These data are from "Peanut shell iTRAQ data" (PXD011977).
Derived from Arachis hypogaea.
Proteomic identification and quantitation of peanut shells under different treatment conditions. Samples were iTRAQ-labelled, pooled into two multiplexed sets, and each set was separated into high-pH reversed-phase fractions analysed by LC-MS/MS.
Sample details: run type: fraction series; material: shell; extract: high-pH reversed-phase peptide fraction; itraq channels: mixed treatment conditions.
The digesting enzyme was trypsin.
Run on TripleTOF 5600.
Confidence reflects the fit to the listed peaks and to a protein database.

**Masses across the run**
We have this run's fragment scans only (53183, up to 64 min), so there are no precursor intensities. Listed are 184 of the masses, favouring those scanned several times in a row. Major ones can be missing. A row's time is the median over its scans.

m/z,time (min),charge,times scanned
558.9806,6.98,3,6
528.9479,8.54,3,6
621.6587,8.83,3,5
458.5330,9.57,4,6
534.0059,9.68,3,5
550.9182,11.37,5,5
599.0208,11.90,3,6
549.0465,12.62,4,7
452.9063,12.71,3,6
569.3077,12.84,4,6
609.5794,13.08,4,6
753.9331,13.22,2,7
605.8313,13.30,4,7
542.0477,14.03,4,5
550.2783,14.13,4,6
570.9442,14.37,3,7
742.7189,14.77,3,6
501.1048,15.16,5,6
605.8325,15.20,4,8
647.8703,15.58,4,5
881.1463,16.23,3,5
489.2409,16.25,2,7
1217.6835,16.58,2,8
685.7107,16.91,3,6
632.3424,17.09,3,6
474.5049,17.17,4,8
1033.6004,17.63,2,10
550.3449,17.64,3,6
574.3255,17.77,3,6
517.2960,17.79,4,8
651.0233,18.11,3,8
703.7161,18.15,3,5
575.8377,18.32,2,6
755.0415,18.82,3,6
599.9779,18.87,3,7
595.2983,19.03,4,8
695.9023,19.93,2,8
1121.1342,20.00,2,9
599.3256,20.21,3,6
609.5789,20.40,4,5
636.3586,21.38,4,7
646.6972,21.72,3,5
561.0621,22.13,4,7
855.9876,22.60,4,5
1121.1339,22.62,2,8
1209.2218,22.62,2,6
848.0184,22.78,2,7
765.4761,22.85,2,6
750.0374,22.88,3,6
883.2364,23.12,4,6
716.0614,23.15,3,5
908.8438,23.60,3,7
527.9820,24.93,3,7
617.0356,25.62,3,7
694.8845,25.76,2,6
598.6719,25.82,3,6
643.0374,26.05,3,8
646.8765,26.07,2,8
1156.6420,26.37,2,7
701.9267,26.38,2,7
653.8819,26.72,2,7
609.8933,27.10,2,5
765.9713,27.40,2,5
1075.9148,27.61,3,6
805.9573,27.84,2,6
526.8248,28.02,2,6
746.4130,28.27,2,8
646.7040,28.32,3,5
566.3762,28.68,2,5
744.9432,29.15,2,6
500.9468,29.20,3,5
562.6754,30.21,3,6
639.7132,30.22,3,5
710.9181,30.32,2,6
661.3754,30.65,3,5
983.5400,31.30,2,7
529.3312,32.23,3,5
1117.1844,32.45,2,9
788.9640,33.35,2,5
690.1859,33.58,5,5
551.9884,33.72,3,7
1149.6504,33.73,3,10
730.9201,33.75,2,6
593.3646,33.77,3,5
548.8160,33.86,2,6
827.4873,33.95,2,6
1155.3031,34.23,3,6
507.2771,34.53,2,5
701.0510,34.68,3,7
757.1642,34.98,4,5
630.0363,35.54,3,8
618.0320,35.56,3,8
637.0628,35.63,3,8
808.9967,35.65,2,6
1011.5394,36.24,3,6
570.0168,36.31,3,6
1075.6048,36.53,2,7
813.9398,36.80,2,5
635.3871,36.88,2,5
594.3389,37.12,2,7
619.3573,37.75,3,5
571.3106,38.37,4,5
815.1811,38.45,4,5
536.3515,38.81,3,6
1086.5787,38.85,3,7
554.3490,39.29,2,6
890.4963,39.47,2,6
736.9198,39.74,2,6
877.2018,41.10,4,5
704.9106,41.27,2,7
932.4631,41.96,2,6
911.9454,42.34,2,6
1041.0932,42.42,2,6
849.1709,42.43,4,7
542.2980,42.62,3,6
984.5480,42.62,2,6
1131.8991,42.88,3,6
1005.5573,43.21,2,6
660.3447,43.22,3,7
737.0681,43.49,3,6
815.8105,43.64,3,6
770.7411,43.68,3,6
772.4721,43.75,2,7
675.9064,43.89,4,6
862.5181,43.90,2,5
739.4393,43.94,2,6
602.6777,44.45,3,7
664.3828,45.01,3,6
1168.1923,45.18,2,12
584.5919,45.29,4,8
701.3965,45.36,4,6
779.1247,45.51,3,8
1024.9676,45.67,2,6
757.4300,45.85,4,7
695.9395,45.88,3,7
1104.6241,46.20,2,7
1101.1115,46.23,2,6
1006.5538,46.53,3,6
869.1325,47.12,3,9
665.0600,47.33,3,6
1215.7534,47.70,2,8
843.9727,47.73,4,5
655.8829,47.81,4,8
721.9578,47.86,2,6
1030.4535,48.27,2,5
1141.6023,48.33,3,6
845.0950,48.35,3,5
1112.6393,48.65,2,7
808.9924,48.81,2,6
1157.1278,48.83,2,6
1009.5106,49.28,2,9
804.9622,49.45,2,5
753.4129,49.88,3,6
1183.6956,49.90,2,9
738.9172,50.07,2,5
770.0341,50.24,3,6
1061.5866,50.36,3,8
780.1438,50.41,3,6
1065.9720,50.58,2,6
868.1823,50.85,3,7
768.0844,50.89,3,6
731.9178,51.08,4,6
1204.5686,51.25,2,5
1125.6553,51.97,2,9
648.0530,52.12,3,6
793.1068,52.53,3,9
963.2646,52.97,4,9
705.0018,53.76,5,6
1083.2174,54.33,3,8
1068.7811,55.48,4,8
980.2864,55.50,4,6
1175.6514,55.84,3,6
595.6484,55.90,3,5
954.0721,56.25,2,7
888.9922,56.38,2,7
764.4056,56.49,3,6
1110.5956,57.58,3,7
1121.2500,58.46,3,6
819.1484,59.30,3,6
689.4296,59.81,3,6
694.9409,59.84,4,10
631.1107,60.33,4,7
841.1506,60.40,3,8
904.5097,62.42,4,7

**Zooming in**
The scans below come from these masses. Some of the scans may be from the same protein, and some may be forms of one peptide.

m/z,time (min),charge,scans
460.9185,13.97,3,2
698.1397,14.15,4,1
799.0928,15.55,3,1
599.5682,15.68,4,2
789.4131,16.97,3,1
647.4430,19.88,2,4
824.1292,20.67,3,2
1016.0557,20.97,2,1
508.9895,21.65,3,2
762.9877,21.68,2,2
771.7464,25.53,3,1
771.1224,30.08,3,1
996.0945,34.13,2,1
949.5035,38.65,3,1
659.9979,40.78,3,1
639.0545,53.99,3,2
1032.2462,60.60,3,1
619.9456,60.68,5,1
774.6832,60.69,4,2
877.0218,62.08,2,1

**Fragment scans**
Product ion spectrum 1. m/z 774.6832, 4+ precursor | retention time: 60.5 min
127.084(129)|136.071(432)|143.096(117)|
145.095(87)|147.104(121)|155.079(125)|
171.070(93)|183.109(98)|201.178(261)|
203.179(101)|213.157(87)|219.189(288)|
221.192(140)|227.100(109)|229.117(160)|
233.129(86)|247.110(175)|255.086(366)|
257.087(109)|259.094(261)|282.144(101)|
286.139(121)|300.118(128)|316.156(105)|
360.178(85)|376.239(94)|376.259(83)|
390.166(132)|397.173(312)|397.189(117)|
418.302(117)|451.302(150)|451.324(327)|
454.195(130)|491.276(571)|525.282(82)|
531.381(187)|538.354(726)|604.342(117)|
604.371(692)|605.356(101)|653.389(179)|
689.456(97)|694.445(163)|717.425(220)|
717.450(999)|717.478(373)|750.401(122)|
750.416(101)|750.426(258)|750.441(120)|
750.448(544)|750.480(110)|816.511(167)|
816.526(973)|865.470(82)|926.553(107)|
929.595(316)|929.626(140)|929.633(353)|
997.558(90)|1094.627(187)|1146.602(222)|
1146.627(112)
Possible sequences:
- (+304.21)-ADLLVLLSDVEGLYSGPPSDPN(+0.98)SK(+304.21) (prob. 99%)
Peak labels: 376.259 -> b1; 397.173 -> internal-PPSD; 451.324 -> y1; 491.276 -> b2; 525.282 -> y7^2; 538.354 -> y2; 604.371 -> b3; 653.389 -> y3; 689.456 -> a4; 717.450 -> b4; 750.426 -> y4; 816.511 -> b5; 865.470 -> y5; 929.595 -> b6; 1146.602 -> y8

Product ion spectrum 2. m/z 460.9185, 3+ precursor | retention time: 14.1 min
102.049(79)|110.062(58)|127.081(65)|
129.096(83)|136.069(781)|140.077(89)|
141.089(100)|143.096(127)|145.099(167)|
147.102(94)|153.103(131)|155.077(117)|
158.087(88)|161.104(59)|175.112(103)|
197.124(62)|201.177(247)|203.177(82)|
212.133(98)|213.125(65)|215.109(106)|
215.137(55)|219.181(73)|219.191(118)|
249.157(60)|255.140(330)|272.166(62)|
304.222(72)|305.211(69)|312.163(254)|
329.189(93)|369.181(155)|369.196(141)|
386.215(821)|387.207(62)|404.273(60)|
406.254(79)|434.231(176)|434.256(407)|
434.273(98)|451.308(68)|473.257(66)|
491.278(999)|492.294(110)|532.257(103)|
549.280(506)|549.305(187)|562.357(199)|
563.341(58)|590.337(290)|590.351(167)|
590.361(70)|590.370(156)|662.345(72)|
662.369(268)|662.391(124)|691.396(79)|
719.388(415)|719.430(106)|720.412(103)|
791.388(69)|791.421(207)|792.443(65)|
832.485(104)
Possible sequences:
- (+304.21)-EGVELYGGPR (prob. 99%)
Peak labels: 272.166 -> y2; 305.211 -> intact tag; 312.163 -> y3-17; 329.189 -> y3; 369.181 -> y4-17; 386.215 -> y4; 387.207 -> y7-18^2; 406.254 -> a1; 434.256 -> b1; 473.257 -> b2-18; 491.278 -> b2; 532.257 -> y5-17; 549.280 -> y5; 562.357 -> a3; 590.351 -> b3; 662.369 -> y6; 691.396 -> a4; 719.388 -> b4; 832.485 -> b5

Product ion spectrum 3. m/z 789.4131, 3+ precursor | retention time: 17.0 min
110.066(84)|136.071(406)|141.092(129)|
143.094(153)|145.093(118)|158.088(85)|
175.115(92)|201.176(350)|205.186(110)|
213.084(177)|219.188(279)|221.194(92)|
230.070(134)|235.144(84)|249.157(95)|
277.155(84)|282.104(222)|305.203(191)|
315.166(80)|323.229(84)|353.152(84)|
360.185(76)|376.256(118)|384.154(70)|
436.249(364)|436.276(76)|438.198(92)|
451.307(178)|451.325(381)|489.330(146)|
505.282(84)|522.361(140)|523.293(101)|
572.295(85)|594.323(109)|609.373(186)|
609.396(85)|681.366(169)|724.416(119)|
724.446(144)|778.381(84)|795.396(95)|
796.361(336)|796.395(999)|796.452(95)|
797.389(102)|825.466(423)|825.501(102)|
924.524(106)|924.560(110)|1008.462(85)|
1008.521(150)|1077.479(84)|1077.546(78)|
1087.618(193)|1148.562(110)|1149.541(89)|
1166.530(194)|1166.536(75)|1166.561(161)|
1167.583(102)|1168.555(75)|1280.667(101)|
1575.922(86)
Possible sequences:
- (+304.21)-MSASDPN(+0.98)SAIYVTDSAK(+304.21) (prob. 95%)
Peak labels: 305.203 -> y3^2; 436.249 -> b1; 451.325 -> y1; 505.282 -> b2-18; 522.361 -> y2; 523.293 -> b2; 594.323 -> b3; 609.396 -> y3; 681.366 -> b4; 724.416 -> y4; 778.381 -> b5-18; 796.395 -> b5; 825.466 -> y5; 924.524 -> y6; 1008.462 -> b7; 1077.479 -> b8-18; 1087.618 -> y7; 1166.530 -> b9

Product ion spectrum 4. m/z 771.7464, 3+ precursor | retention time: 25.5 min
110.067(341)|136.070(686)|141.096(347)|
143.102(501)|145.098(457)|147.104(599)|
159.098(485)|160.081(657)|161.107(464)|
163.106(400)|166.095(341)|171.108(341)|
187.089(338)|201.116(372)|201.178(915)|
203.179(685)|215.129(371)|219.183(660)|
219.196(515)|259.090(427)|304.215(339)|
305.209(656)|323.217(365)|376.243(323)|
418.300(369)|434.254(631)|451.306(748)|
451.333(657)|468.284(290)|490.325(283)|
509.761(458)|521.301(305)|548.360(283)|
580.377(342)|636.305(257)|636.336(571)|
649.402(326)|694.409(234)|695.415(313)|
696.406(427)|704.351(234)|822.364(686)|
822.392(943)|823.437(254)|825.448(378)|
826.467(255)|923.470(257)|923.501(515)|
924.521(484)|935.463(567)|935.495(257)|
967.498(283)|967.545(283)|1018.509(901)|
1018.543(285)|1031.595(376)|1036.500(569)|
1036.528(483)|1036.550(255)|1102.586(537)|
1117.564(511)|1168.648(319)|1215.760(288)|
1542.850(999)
Possible sequences:
- (+304.21)-ESDADITVAALPMDEK(+304.21) (prob. 90%)
Peak labels: 305.209 -> intact tag; 434.254 -> b1; 451.306 -> y1; 636.305 -> b3; 822.392 -> b5; 923.470 -> y5; 935.463 -> b6; 1018.509 -> b7-18; 1018.543 -> y6-18; 1036.500 -> b7; 1036.550 -> y6; 1117.564 -> b8-18

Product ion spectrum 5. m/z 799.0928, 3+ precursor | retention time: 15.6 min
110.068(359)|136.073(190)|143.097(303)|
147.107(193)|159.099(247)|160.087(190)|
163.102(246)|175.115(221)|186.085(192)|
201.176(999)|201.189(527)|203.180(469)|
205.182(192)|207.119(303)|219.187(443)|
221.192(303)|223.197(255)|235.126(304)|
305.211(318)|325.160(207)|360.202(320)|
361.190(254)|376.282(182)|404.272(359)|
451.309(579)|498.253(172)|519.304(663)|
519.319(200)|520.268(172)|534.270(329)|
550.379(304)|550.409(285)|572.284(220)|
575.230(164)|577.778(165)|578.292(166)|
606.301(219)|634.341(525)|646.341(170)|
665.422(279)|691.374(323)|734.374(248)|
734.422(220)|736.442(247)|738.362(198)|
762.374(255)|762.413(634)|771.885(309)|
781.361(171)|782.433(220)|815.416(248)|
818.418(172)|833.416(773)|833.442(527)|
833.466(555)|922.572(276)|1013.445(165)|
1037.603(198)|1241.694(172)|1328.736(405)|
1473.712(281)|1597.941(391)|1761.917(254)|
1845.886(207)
Possible sequences:
- (+304.21)-VDN(+0.98)GAAPHSGFDSVADVK(+304.21) (prob. 99%)
Peak labels: 110.068 -> imm H; 376.282 -> a1; 519.304 -> b2; 534.270 -> b8^2; 550.379 -> y2; 606.301 -> b10^2; 634.341 -> b3; 665.422 -> y3; 691.374 -> b4; 736.442 -> y4; 762.413 -> b5; 815.416 -> b6-18; 833.442 -> b6; 922.572 -> y6; 1037.603 -> y7; 1241.694 -> y9; 1473.712 -> b12; 1761.917 -> y15; 1845.886 -> b16

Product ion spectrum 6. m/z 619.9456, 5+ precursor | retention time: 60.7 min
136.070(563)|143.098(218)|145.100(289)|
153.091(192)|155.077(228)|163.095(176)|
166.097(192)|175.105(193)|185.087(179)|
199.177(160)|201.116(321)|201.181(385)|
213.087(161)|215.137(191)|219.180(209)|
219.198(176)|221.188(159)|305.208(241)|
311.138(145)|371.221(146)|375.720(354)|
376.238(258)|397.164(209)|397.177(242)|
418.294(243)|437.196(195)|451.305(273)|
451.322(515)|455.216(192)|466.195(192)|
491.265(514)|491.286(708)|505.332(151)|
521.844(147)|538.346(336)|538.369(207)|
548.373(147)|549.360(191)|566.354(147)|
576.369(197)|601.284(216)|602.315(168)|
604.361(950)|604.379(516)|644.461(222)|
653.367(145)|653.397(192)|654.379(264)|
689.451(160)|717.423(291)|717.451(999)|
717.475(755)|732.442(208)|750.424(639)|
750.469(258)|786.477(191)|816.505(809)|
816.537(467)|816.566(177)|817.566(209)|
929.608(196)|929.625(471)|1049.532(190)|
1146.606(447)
The same neutral mass as scan 1, at another charge and at about the same time. Recurring here: that scan's b3, b4, b5, b6, y1, y2, y4 and y8.
Possible sequences:
- (+304.21)-ADLLVLLSDVEGLYSGPPSDPN(+0.98)SK(+304.21) (prob. 95%)
Peak labels: 375.720 -> y4^2; 451.322 -> y1; 491.286 -> b2; 538.346 -> y2; 576.369 -> a3; 602.315 -> y9^2; 604.361 -> b3; 653.367 -> y3; 689.451 -> a4; 717.451 -> b4; 750.424 -> y4; 816.505 -> b5; 929.608 -> b6; 1049.532 -> y7; 1146.606 -> y8

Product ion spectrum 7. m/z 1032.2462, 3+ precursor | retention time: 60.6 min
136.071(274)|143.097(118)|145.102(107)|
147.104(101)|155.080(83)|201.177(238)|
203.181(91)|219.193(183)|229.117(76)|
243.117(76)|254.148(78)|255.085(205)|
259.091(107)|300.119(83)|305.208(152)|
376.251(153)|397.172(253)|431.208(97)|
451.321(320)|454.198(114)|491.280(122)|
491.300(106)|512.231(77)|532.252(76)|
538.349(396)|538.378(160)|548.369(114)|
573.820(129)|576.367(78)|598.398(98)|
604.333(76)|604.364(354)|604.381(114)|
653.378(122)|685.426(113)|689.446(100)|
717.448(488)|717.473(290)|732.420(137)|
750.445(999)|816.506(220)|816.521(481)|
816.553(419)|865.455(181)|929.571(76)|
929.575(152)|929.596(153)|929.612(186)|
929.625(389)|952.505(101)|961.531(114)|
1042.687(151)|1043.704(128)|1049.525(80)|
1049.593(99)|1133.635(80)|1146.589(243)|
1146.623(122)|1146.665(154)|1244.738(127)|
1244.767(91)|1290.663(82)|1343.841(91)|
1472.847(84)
Compared with scan 6, the neutral mass is about 0.97 Da lighter. Shared peaks include scan 6's b2, b3, b4, b5, b6, y1 and y2.
Possible sequences:
- (+304.21)-ADLLVLLSDVEGLYSGPPSDPNSK(+304.21) (prob. 90%)
Peak labels: 300.119 -> internal-PSD; 376.251 -> b1; 397.172 -> internal-PPSD; 451.321 -> y1; 491.280 -> b2; 538.349 -> y2; 576.367 -> a3; 604.364 -> b3; 717.448 -> b4; 732.420 -> y4-17; 816.506 -> b5; 929.596 -> b6; 1042.687 -> b7; 1244.738 -> b9; 1472.847 -> b11

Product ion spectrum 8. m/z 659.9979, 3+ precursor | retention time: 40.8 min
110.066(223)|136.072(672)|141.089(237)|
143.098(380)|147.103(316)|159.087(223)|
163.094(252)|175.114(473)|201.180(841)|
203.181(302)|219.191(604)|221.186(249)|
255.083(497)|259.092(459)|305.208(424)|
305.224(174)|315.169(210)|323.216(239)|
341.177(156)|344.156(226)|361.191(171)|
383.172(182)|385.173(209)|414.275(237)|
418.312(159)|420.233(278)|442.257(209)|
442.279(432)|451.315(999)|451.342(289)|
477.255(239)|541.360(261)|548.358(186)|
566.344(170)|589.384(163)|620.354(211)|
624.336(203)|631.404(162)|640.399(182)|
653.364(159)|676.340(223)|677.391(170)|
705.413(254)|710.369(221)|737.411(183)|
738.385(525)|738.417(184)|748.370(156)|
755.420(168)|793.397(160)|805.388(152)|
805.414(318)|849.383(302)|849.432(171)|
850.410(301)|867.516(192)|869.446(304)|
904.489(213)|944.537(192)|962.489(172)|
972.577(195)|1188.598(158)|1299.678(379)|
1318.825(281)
Possible sequences: unknown

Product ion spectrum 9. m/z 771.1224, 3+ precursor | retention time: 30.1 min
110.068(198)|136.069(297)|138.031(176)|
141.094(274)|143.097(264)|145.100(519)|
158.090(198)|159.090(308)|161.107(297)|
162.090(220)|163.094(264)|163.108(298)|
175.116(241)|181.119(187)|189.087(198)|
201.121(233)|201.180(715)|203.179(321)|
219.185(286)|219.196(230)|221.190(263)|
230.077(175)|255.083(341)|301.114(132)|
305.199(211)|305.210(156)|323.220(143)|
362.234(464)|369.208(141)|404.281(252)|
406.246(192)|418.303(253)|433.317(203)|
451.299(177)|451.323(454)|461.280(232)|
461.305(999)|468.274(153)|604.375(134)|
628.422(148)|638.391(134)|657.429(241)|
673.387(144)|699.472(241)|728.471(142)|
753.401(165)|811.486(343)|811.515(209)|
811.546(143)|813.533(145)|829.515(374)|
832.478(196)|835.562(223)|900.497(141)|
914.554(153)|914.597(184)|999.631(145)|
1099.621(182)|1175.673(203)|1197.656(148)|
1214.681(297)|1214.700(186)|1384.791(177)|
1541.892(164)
Possible sequences:
- (+304.21)-GVPVATVAVNNATNAGLLAVR (prob. 99%)
Peak labels: 158.090 -> y1-17; 175.116 -> y1; 362.234 -> b1; 433.317 -> a2; 461.305 -> b2; 628.422 -> y6; 657.429 -> b4; 728.471 -> b5; 811.486 -> b6-18; 829.515 -> b6; 914.554 -> y9; 999.631 -> b8; 1099.621 -> y11

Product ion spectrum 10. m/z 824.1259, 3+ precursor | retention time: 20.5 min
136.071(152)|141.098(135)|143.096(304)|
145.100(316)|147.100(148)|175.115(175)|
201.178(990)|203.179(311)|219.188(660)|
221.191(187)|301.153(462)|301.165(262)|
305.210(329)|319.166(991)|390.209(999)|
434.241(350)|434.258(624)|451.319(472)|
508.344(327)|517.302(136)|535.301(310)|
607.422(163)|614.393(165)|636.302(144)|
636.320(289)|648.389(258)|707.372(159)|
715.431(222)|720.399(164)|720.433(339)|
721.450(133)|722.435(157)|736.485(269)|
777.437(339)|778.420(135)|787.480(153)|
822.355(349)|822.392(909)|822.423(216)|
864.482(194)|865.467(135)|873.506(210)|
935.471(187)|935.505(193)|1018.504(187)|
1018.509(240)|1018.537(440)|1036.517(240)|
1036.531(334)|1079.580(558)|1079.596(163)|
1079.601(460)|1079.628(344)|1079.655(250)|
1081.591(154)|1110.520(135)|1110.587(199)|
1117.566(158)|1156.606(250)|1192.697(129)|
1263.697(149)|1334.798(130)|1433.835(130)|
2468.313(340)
Possible sequences:
- (+304.21)-ESDADITVAALPMDEK(+304.21)R picked at isotope +1 (prob. 99%)
Peak labels: 434.258 -> b1; 607.422 -> y2; 636.320 -> b3; 822.392 -> b5; 935.471 -> b6; 1018.504 -> b7-18; 1018.537 -> y16^2; 1036.517 -> b7; 1079.580 -> y6; 1117.566 -> b8-18; 1192.697 -> y7; 1263.697 -> y8; 1433.835 -> y10

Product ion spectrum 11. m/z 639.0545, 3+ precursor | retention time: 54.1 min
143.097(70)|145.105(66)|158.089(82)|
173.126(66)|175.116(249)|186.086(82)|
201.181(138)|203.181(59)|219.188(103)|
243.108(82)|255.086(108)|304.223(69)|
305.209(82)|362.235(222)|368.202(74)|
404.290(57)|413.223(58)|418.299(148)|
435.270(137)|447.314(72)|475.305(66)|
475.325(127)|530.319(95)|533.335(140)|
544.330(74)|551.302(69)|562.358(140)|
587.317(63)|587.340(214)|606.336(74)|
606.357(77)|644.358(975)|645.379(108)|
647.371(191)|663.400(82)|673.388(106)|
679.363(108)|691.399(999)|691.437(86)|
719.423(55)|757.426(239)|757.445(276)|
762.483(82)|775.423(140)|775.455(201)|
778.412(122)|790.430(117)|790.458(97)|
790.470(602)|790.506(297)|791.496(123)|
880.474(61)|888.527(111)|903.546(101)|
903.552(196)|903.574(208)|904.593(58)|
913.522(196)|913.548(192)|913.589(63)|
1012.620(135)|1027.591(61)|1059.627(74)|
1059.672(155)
Possible sequences:
- (+304.21)-GLSEVIVGVLGGGQLGR (prob. 99%)
Peak labels: 175.116 -> y1; 243.108 -> internal-GGQ; 362.235 -> b1; 475.325 -> b2; 544.330 -> b3-18; 562.358 -> b3; 587.317 -> y6; 644.358 -> y7; 663.400 -> a4; 673.388 -> b4-18; 691.399 -> b4; 757.426 -> y8; 790.458 -> b5; 903.546 -> b6; 913.522 -> y10; 1059.627 -> b8

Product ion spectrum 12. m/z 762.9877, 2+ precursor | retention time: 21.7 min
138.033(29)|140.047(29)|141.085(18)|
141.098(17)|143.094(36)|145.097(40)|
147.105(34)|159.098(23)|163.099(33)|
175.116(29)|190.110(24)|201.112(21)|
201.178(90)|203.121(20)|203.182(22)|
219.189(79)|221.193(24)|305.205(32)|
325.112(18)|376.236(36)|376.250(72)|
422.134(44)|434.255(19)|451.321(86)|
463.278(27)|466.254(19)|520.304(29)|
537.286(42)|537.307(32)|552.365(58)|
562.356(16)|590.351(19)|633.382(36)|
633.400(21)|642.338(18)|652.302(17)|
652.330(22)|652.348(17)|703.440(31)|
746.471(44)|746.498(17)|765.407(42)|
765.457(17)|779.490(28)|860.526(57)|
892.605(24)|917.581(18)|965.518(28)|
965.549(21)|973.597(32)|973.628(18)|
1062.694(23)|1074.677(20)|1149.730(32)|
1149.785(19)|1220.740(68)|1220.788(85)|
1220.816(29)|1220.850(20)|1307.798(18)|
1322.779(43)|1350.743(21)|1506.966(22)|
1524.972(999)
Possible sequences:
- (+304.21)-ASGLLNITK(+304.21) (prob. 99%)
Peak labels: 376.250 -> b1; 451.321 -> y1; 463.278 -> b2; 520.304 -> b3; 552.365 -> y2; 633.382 -> b4; 746.471 -> b5; 779.490 -> y4; 860.526 -> b6; 973.597 -> b7; 1062.694 -> y7; 1149.730 -> y8

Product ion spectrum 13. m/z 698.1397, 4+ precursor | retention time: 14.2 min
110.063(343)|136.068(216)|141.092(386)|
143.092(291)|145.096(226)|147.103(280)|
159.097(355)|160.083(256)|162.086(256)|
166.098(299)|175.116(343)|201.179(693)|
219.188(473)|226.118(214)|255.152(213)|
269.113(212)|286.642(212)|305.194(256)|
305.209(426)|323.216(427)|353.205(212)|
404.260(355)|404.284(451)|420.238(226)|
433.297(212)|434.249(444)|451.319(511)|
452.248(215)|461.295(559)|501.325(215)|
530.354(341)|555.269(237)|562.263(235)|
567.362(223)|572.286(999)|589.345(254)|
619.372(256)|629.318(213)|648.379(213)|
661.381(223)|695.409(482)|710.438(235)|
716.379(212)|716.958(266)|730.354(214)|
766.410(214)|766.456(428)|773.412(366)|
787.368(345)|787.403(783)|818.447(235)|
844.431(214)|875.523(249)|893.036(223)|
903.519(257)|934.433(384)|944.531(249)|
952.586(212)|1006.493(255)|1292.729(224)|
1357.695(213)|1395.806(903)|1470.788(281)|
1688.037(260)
Possible sequences:
- (+304.21)-VYQAHPK(+304.21)PVGVAFGGTPGNER (prob. 99%)
Peak labels: 175.116 -> y1; 286.642 -> y5^2; 404.284 -> b1; 452.248 -> b5^2; 572.286 -> y5; 619.372 -> b12^3; 695.409 -> b3; 730.354 -> y7; 787.368 -> y8; 893.036 -> b11^2; 934.433 -> y9; 1357.695 -> y14

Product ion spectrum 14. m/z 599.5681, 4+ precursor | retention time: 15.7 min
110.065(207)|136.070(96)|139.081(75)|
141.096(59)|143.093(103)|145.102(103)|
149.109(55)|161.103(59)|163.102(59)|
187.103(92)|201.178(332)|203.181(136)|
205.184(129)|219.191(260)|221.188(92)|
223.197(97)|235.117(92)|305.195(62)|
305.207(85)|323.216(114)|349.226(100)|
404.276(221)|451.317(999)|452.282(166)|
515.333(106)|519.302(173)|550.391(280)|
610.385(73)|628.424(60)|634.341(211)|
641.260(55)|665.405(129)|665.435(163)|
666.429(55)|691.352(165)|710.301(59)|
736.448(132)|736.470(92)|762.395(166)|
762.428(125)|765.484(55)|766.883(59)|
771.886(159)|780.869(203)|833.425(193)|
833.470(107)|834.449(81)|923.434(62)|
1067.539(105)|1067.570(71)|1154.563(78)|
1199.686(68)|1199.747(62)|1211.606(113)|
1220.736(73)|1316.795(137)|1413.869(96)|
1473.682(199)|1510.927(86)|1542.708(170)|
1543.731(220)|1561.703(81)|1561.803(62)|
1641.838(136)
The same neutral mass as scan 5, at another charge and at about the same time. Recurring here: that scan's b2, b3, b5, b6, b12, y2 and y4.
Possible sequences:
- (+304.21)-VDN(+0.98)GAAPHSGFDSVADVK(+304.21) (prob. 98%)
Peak labels: 235.117 -> internal-PH; 404.276 -> b1; 451.317 -> y1; 519.302 -> b2; 550.391 -> y2; 634.341 -> b3; 665.405 -> y3; 691.352 -> b4; 736.448 -> y4; 762.395 -> b5; 780.869 -> b13^2; 833.425 -> b6; 923.434 -> b16^2; 1067.539 -> b8; 1154.563 -> b9; 1211.606 -> b10; 1473.682 -> b12; 1542.708 -> b13-18

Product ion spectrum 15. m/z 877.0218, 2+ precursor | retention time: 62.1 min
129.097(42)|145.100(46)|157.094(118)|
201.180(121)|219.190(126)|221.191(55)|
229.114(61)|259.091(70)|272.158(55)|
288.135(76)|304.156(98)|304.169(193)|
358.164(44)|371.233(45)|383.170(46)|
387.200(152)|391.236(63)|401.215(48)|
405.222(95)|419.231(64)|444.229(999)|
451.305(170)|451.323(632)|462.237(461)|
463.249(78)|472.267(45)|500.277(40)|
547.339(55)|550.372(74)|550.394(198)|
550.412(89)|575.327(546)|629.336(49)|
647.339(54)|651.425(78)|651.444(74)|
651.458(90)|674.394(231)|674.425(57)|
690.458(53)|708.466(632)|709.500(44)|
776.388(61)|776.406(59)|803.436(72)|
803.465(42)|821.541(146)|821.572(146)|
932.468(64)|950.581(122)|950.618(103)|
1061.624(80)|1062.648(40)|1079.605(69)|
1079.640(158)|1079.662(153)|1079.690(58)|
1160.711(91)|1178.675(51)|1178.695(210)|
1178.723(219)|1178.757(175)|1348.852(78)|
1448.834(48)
Possible sequences: unidentified

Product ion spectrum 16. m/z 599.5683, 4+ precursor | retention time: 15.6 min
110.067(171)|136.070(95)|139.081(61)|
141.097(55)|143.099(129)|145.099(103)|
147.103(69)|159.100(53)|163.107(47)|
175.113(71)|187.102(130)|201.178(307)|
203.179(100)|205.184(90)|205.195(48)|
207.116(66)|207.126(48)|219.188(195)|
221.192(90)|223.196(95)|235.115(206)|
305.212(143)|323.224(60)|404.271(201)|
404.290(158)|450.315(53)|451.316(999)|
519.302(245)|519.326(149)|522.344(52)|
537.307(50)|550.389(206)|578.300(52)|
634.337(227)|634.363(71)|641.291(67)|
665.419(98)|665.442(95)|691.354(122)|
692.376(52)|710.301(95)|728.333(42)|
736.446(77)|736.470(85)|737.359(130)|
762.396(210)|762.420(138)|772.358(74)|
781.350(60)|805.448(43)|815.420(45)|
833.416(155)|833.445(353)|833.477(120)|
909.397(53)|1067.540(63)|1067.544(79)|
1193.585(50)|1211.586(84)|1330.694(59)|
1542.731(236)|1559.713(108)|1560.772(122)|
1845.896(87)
The same precursor as scan 14 and at about the same time. The peaks in common include scan 14's b4, b5, b8, b10, y1, y2, y3 and y4.
Possible sequences:
- (+304.21)-VDN(+0.98)GAAPHSGFDSVADVK(+304.21) (prob. 99%)
Peak labels: 305.212 -> intact tag; 451.316 -> y1; 519.302 -> b2; 550.389 -> y2; 634.337 -> b3; 665.419 -> y3; 691.354 -> b4; 728.333 -> b12-18^2; 736.446 -> y4; 737.359 -> b12^2; 762.396 -> b5; 772.358 -> b13-17^2; 815.420 -> b6-18; 833.445 -> b6; 1067.540 -> b8; 1193.585 -> b10-18; 1211.586 -> b10; 1542.731 -> b13-18

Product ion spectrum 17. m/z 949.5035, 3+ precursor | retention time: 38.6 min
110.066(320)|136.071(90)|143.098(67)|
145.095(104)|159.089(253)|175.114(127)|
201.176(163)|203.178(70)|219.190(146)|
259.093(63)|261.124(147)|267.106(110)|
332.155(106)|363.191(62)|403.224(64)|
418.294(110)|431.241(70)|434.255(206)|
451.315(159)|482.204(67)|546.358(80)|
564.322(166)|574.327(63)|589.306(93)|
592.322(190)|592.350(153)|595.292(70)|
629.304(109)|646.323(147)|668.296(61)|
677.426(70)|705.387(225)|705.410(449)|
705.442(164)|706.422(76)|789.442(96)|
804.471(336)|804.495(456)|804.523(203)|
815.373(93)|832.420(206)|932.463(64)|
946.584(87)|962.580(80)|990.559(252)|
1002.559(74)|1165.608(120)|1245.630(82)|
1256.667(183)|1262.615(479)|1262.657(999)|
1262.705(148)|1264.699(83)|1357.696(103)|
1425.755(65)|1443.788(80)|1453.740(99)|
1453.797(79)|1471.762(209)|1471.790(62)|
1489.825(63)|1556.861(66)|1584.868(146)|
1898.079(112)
Possible sequences:
- (+304.21)-ESALVWHETNIPYAVWGPESTR (prob. 99%)
Peak labels: 434.255 -> b1; 482.204 -> internal-HETN; 564.322 -> b7^2; 592.322 -> b3; 646.323 -> y6; 705.410 -> b4; 804.471 -> b5; 815.373 -> y7-17; 990.559 -> b6; 1256.667 -> b8; 1262.615 -> y11; 1357.696 -> b9; 1453.740 -> b10-18; 1471.762 -> b10

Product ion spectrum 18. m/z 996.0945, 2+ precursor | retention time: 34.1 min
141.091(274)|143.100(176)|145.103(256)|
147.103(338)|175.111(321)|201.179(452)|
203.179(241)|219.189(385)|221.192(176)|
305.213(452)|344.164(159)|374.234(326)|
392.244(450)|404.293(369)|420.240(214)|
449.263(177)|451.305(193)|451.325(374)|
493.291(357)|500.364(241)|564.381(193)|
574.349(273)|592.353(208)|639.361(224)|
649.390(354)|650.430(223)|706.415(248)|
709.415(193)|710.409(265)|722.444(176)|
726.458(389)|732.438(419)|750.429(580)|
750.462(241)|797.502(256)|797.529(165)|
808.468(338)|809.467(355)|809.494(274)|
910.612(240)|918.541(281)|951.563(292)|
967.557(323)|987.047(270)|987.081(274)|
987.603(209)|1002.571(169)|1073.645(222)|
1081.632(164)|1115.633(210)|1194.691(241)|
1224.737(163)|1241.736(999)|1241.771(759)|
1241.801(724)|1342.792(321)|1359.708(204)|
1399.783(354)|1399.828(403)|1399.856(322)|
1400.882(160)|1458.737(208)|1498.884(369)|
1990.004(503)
Possible sequences:
- (+304.21)-STVGTPAYIAPEVLLR (prob. 99%)
Peak labels: 392.244 -> b1; 493.291 -> b2; 500.364 -> y4; 564.381 -> a3; 574.349 -> b3-18; 592.353 -> b3; 649.390 -> b4; 709.415 -> y6-17; 722.444 -> a5; 726.458 -> y6; 732.438 -> b5-18; 750.429 -> b5; 797.502 -> y7; 918.541 -> b7; 987.081 -> precursor-18^2; 1073.645 -> y9; 1194.691 -> b9; 1241.736 -> y11; 1342.792 -> y12; 1399.783 -> y13; 1498.884 -> y14

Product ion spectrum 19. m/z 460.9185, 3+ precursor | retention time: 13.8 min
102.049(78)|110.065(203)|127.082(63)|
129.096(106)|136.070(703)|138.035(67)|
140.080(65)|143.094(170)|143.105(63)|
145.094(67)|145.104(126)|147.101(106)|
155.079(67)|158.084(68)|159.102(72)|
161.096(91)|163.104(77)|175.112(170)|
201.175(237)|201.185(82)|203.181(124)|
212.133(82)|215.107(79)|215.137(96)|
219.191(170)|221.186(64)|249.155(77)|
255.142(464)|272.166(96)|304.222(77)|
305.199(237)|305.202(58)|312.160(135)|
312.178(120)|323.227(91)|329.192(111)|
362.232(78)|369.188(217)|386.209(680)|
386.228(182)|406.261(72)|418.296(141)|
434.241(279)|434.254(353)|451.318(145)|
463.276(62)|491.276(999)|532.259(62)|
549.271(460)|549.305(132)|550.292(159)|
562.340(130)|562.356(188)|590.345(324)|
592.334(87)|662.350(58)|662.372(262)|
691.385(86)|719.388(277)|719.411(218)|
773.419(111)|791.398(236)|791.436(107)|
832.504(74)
The same precursor as scan 2 and at about the same time. Recurring here: scan 2's b2, b3, b4, y2, y3, y4, y5 and y6.
Possible sequences:
- (+304.21)-EGVELYGGPR (prob. 99%)
Peak labels: 255.142 -> y2-17; 272.166 -> y2; 329.192 -> y3; 369.188 -> y4-17; 386.209 -> y4; 406.261 -> a1; 434.254 -> b1; 463.276 -> a2; 491.276 -> b2; 532.259 -> y5-17; 549.271 -> y5; 562.356 -> a3; 590.345 -> b3; 662.372 -> y6; 719.388 -> b4; 791.398 -> y7

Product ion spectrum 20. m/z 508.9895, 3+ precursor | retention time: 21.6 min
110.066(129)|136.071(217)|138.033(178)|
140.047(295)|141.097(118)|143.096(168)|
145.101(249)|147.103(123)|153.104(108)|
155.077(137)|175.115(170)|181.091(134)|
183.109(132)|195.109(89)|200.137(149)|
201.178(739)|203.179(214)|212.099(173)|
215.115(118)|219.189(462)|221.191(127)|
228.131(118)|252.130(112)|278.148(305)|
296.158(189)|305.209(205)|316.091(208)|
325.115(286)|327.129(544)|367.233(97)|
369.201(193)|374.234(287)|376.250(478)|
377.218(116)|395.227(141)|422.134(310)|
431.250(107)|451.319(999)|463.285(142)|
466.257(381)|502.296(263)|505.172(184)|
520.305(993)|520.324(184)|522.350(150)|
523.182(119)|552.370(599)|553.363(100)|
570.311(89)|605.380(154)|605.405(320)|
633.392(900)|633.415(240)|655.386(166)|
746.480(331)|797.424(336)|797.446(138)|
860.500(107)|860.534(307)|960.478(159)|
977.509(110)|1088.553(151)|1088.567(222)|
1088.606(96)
The same neutral mass as scan 12, in a different charge state and at about the same time. The peaks in common include scan 12's b1, b2, b3, b4, b5, y1 and y2.
Possible sequences:
- (+304.21)-ASGLLNITK(+304.21) (prob. 99%)
Peak labels: 376.250 -> b1; 451.319 -> y1; 463.285 -> b2; 502.296 -> b3-18; 520.305 -> b3; 552.370 -> y2; 633.392 -> b4; 746.480 -> b5

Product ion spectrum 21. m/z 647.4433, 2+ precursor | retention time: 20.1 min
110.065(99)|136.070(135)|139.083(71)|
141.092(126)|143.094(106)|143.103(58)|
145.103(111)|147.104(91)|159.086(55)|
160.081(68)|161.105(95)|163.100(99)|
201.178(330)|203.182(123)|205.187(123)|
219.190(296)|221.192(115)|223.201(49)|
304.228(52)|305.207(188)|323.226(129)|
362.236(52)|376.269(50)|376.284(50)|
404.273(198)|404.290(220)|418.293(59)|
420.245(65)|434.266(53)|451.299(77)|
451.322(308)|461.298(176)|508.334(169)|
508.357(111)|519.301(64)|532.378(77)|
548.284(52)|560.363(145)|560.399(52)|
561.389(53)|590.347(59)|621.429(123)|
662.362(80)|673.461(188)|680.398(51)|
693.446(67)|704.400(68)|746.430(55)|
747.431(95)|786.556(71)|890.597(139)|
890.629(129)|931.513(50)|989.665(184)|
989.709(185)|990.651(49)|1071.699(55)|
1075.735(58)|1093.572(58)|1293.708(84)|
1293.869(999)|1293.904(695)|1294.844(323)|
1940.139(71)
Possible sequences:
- (+304.21)-VGVIIGK(+304.21) (prob. 80%)
- another sequence or form (prob. 20%)
Peak labels: 376.284 -> a1; 451.322 -> y1; 461.298 -> b2; 508.334 -> y2; 532.378 -> a3; 560.363 -> b3; 621.429 -> y3; 673.461 -> b4; 890.597 -> y6; 1293.869 -> precursor

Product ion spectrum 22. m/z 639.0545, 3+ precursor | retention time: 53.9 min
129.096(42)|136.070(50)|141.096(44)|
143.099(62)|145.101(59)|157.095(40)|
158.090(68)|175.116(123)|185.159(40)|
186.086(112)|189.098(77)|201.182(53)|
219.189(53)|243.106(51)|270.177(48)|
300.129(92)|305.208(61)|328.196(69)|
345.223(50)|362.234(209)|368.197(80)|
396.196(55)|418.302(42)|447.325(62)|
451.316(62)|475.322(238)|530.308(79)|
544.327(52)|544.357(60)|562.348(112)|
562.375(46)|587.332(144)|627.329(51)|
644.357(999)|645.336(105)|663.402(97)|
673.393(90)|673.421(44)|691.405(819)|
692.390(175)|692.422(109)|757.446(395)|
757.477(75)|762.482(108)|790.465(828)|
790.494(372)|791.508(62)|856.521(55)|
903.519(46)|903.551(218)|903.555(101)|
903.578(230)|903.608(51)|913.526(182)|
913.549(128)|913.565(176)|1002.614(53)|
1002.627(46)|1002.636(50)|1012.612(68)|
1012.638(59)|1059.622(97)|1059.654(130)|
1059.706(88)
The same precursor as scan 11 and at about the same time. The peaks in common include that scan's b3, b4, b5, b6, b8, y1, y7 and y10.
Possible sequences:
- (+304.21)-GLSEVIVGVLGGGQLGR (prob. 99%)
Peak labels: 158.090 -> y1-17; 175.116 -> y1; 300.129 -> internal-GGGQ; 328.196 -> y3-17; 345.223 -> y3; 362.234 -> b1; 447.325 -> a2; 475.322 -> b2; 530.308 -> y5; 562.348 -> b3; 587.332 -> y6; 627.329 -> y7-17; 644.357 -> y7; 663.402 -> a4; 673.393 -> b4-18; 691.405 -> b4; 757.446 -> y8; 790.465 -> b5; 856.521 -> y9; 903.551 -> b6; 913.526 -> y10; 1002.614 -> b7; 1012.612 -> y11; 1059.622 -> b8

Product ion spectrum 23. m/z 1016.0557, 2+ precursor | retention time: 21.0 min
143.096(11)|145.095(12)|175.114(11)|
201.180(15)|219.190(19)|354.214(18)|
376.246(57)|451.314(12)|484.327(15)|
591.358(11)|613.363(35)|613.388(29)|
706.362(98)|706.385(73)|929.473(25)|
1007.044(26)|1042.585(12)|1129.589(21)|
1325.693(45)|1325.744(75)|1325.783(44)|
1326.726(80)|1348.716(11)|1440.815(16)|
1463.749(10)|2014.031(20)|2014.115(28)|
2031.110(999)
Possible sequences:
- (+304.21)-ASQDPVSLSNDELPVR (prob. 90%)
Peak labels: 354.214 -> y3-17; 376.246 -> b1; 484.327 -> y4; 613.363 -> y5; 706.362 -> b4; 929.473 -> y8; 1007.044 -> precursor-18^2; 1129.589 -> y10; 1325.693 -> y12

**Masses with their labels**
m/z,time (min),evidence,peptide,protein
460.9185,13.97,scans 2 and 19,(+304.21)-EGVELYGGPR,Delta-1-pyrroline-5-carboxylate synthase (A0A444ZNE3)
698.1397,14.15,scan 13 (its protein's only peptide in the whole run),(+304.21)-VYQAHPK(+304.21)PVGVAFGGTPGNER,TLDc domain-containing protein (A0A444X5B2) (rests on one peptide)
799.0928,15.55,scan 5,(+304.21)-VDN(+0.98)GAAPHSGFDSVADVK(+304.21),Major facilitator superfamily (MFS) profile domain-containing protein (A0A445CXA7)
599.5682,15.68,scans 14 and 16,(+304.21)-VDN(+0.98)GAAPHSGFDSVADVK(+304.21),Major facilitator superfamily (MFS) profile domain-containing protein (A0A445CXA7)
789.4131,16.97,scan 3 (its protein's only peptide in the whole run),(+304.21)-MSASDPN(+0.98)SAIYVTDSAK(+304.21),"Tryptophan--tRNA ligase, cytoplasmic (A0A444XDK3) (rests on one peptide)"
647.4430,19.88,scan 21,(+304.21)-VGVIIGK(+304.21) (uncertain),"Major facilitator superfamily (MFS) profile domain-containing protein (A0A445CXA7), if the peptide is right"
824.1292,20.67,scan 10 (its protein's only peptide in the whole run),(+304.21)-ESDADITVAALPMDEK(+304.21)R picked at isotope +1,Glucose-1-phosphate adenylyltransferase (A0A444YFQ5) (rests on one peptide)
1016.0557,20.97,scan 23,(+304.21)-ASQDPVSLSNDELPVR,phosphoribosylaminoimidazole carboxylase (A0A445BJG0)
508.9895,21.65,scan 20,(+304.21)-ASGLLNITK(+304.21),Delta-1-pyrroline-5-carboxylate synthase (A0A444ZNE3)
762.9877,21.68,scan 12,(+304.21)-ASGLLNITK(+304.21),Delta-1-pyrroline-5-carboxylate synthase (A0A444ZNE3)
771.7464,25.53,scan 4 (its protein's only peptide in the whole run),(+304.21)-ESDADITVAALPMDEK(+304.21),Glucose-1-phosphate adenylyltransferase (A0A444YFQ5) (rests on one peptide)
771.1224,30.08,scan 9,(+304.21)-GVPVATVAVNNATNAGLLAVR,phosphoribosylaminoimidazole carboxylase (A0A445BJG0)
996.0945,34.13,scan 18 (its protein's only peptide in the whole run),(+304.21)-STVGTPAYIAPEVLLR,non-specific serine/threonine protein kinase (A0A445B0Q4) (rests on one peptide)
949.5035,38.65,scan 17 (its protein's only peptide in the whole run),(+304.21)-ESALVWHETNIPYAVWGPESTR,Cleft lip and palate transmembrane protein (A0A444XXJ6) (rests on one peptide)
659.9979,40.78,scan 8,unlabelled,-
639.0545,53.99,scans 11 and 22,(+304.21)-GLSEVIVGVLGGGQLGR,phosphoribosylaminoimidazole carboxylase (A0A445BJG0)
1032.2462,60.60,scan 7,(+304.21)-ADLLVLLSDVEGLYSGPPSDPNSK(+304.21),Delta-1-pyrroline-5-carboxylate synthase (A0A444ZNE3)
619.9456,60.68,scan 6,(+304.21)-ADLLVLLSDVEGLYSGPPSDPN(+0.98)SK(+304.21),Delta-1-pyrroline-5-carboxylate synthase (A0A444ZNE3)
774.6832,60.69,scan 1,(+304.21)-ADLLVLLSDVEGLYSGPPSDPN(+0.98)SK(+304.21),Delta-1-pyrroline-5-carboxylate synthase (A0A444ZNE3)
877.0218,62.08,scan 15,unlabelled,-

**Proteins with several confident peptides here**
- Scans 1, 2, 6, 7, 12, 19 and 20: 3 peptides of Delta-1-pyrroline-5-carboxylate synthase (Ahy_B04g072623, A0A444ZNE3). These scans cover residues 227-250 and 609-627 of its 755 residues.
- Scans 4 and 10: 2 peptides of Glucose-1-phosphate adenylyltransferase (Ahy_B07g088868, A0A444YFQ5). These scans cover residues 231-247 of its 521 residues.
- Scans 9, 11, 22 and 23: 3 peptides of phosphoribosylaminoimidazole carboxylase (Ahy_A09g044030, A0A445BJG0). These scans cover residues 67-99 and 578-598 of its 640 residues.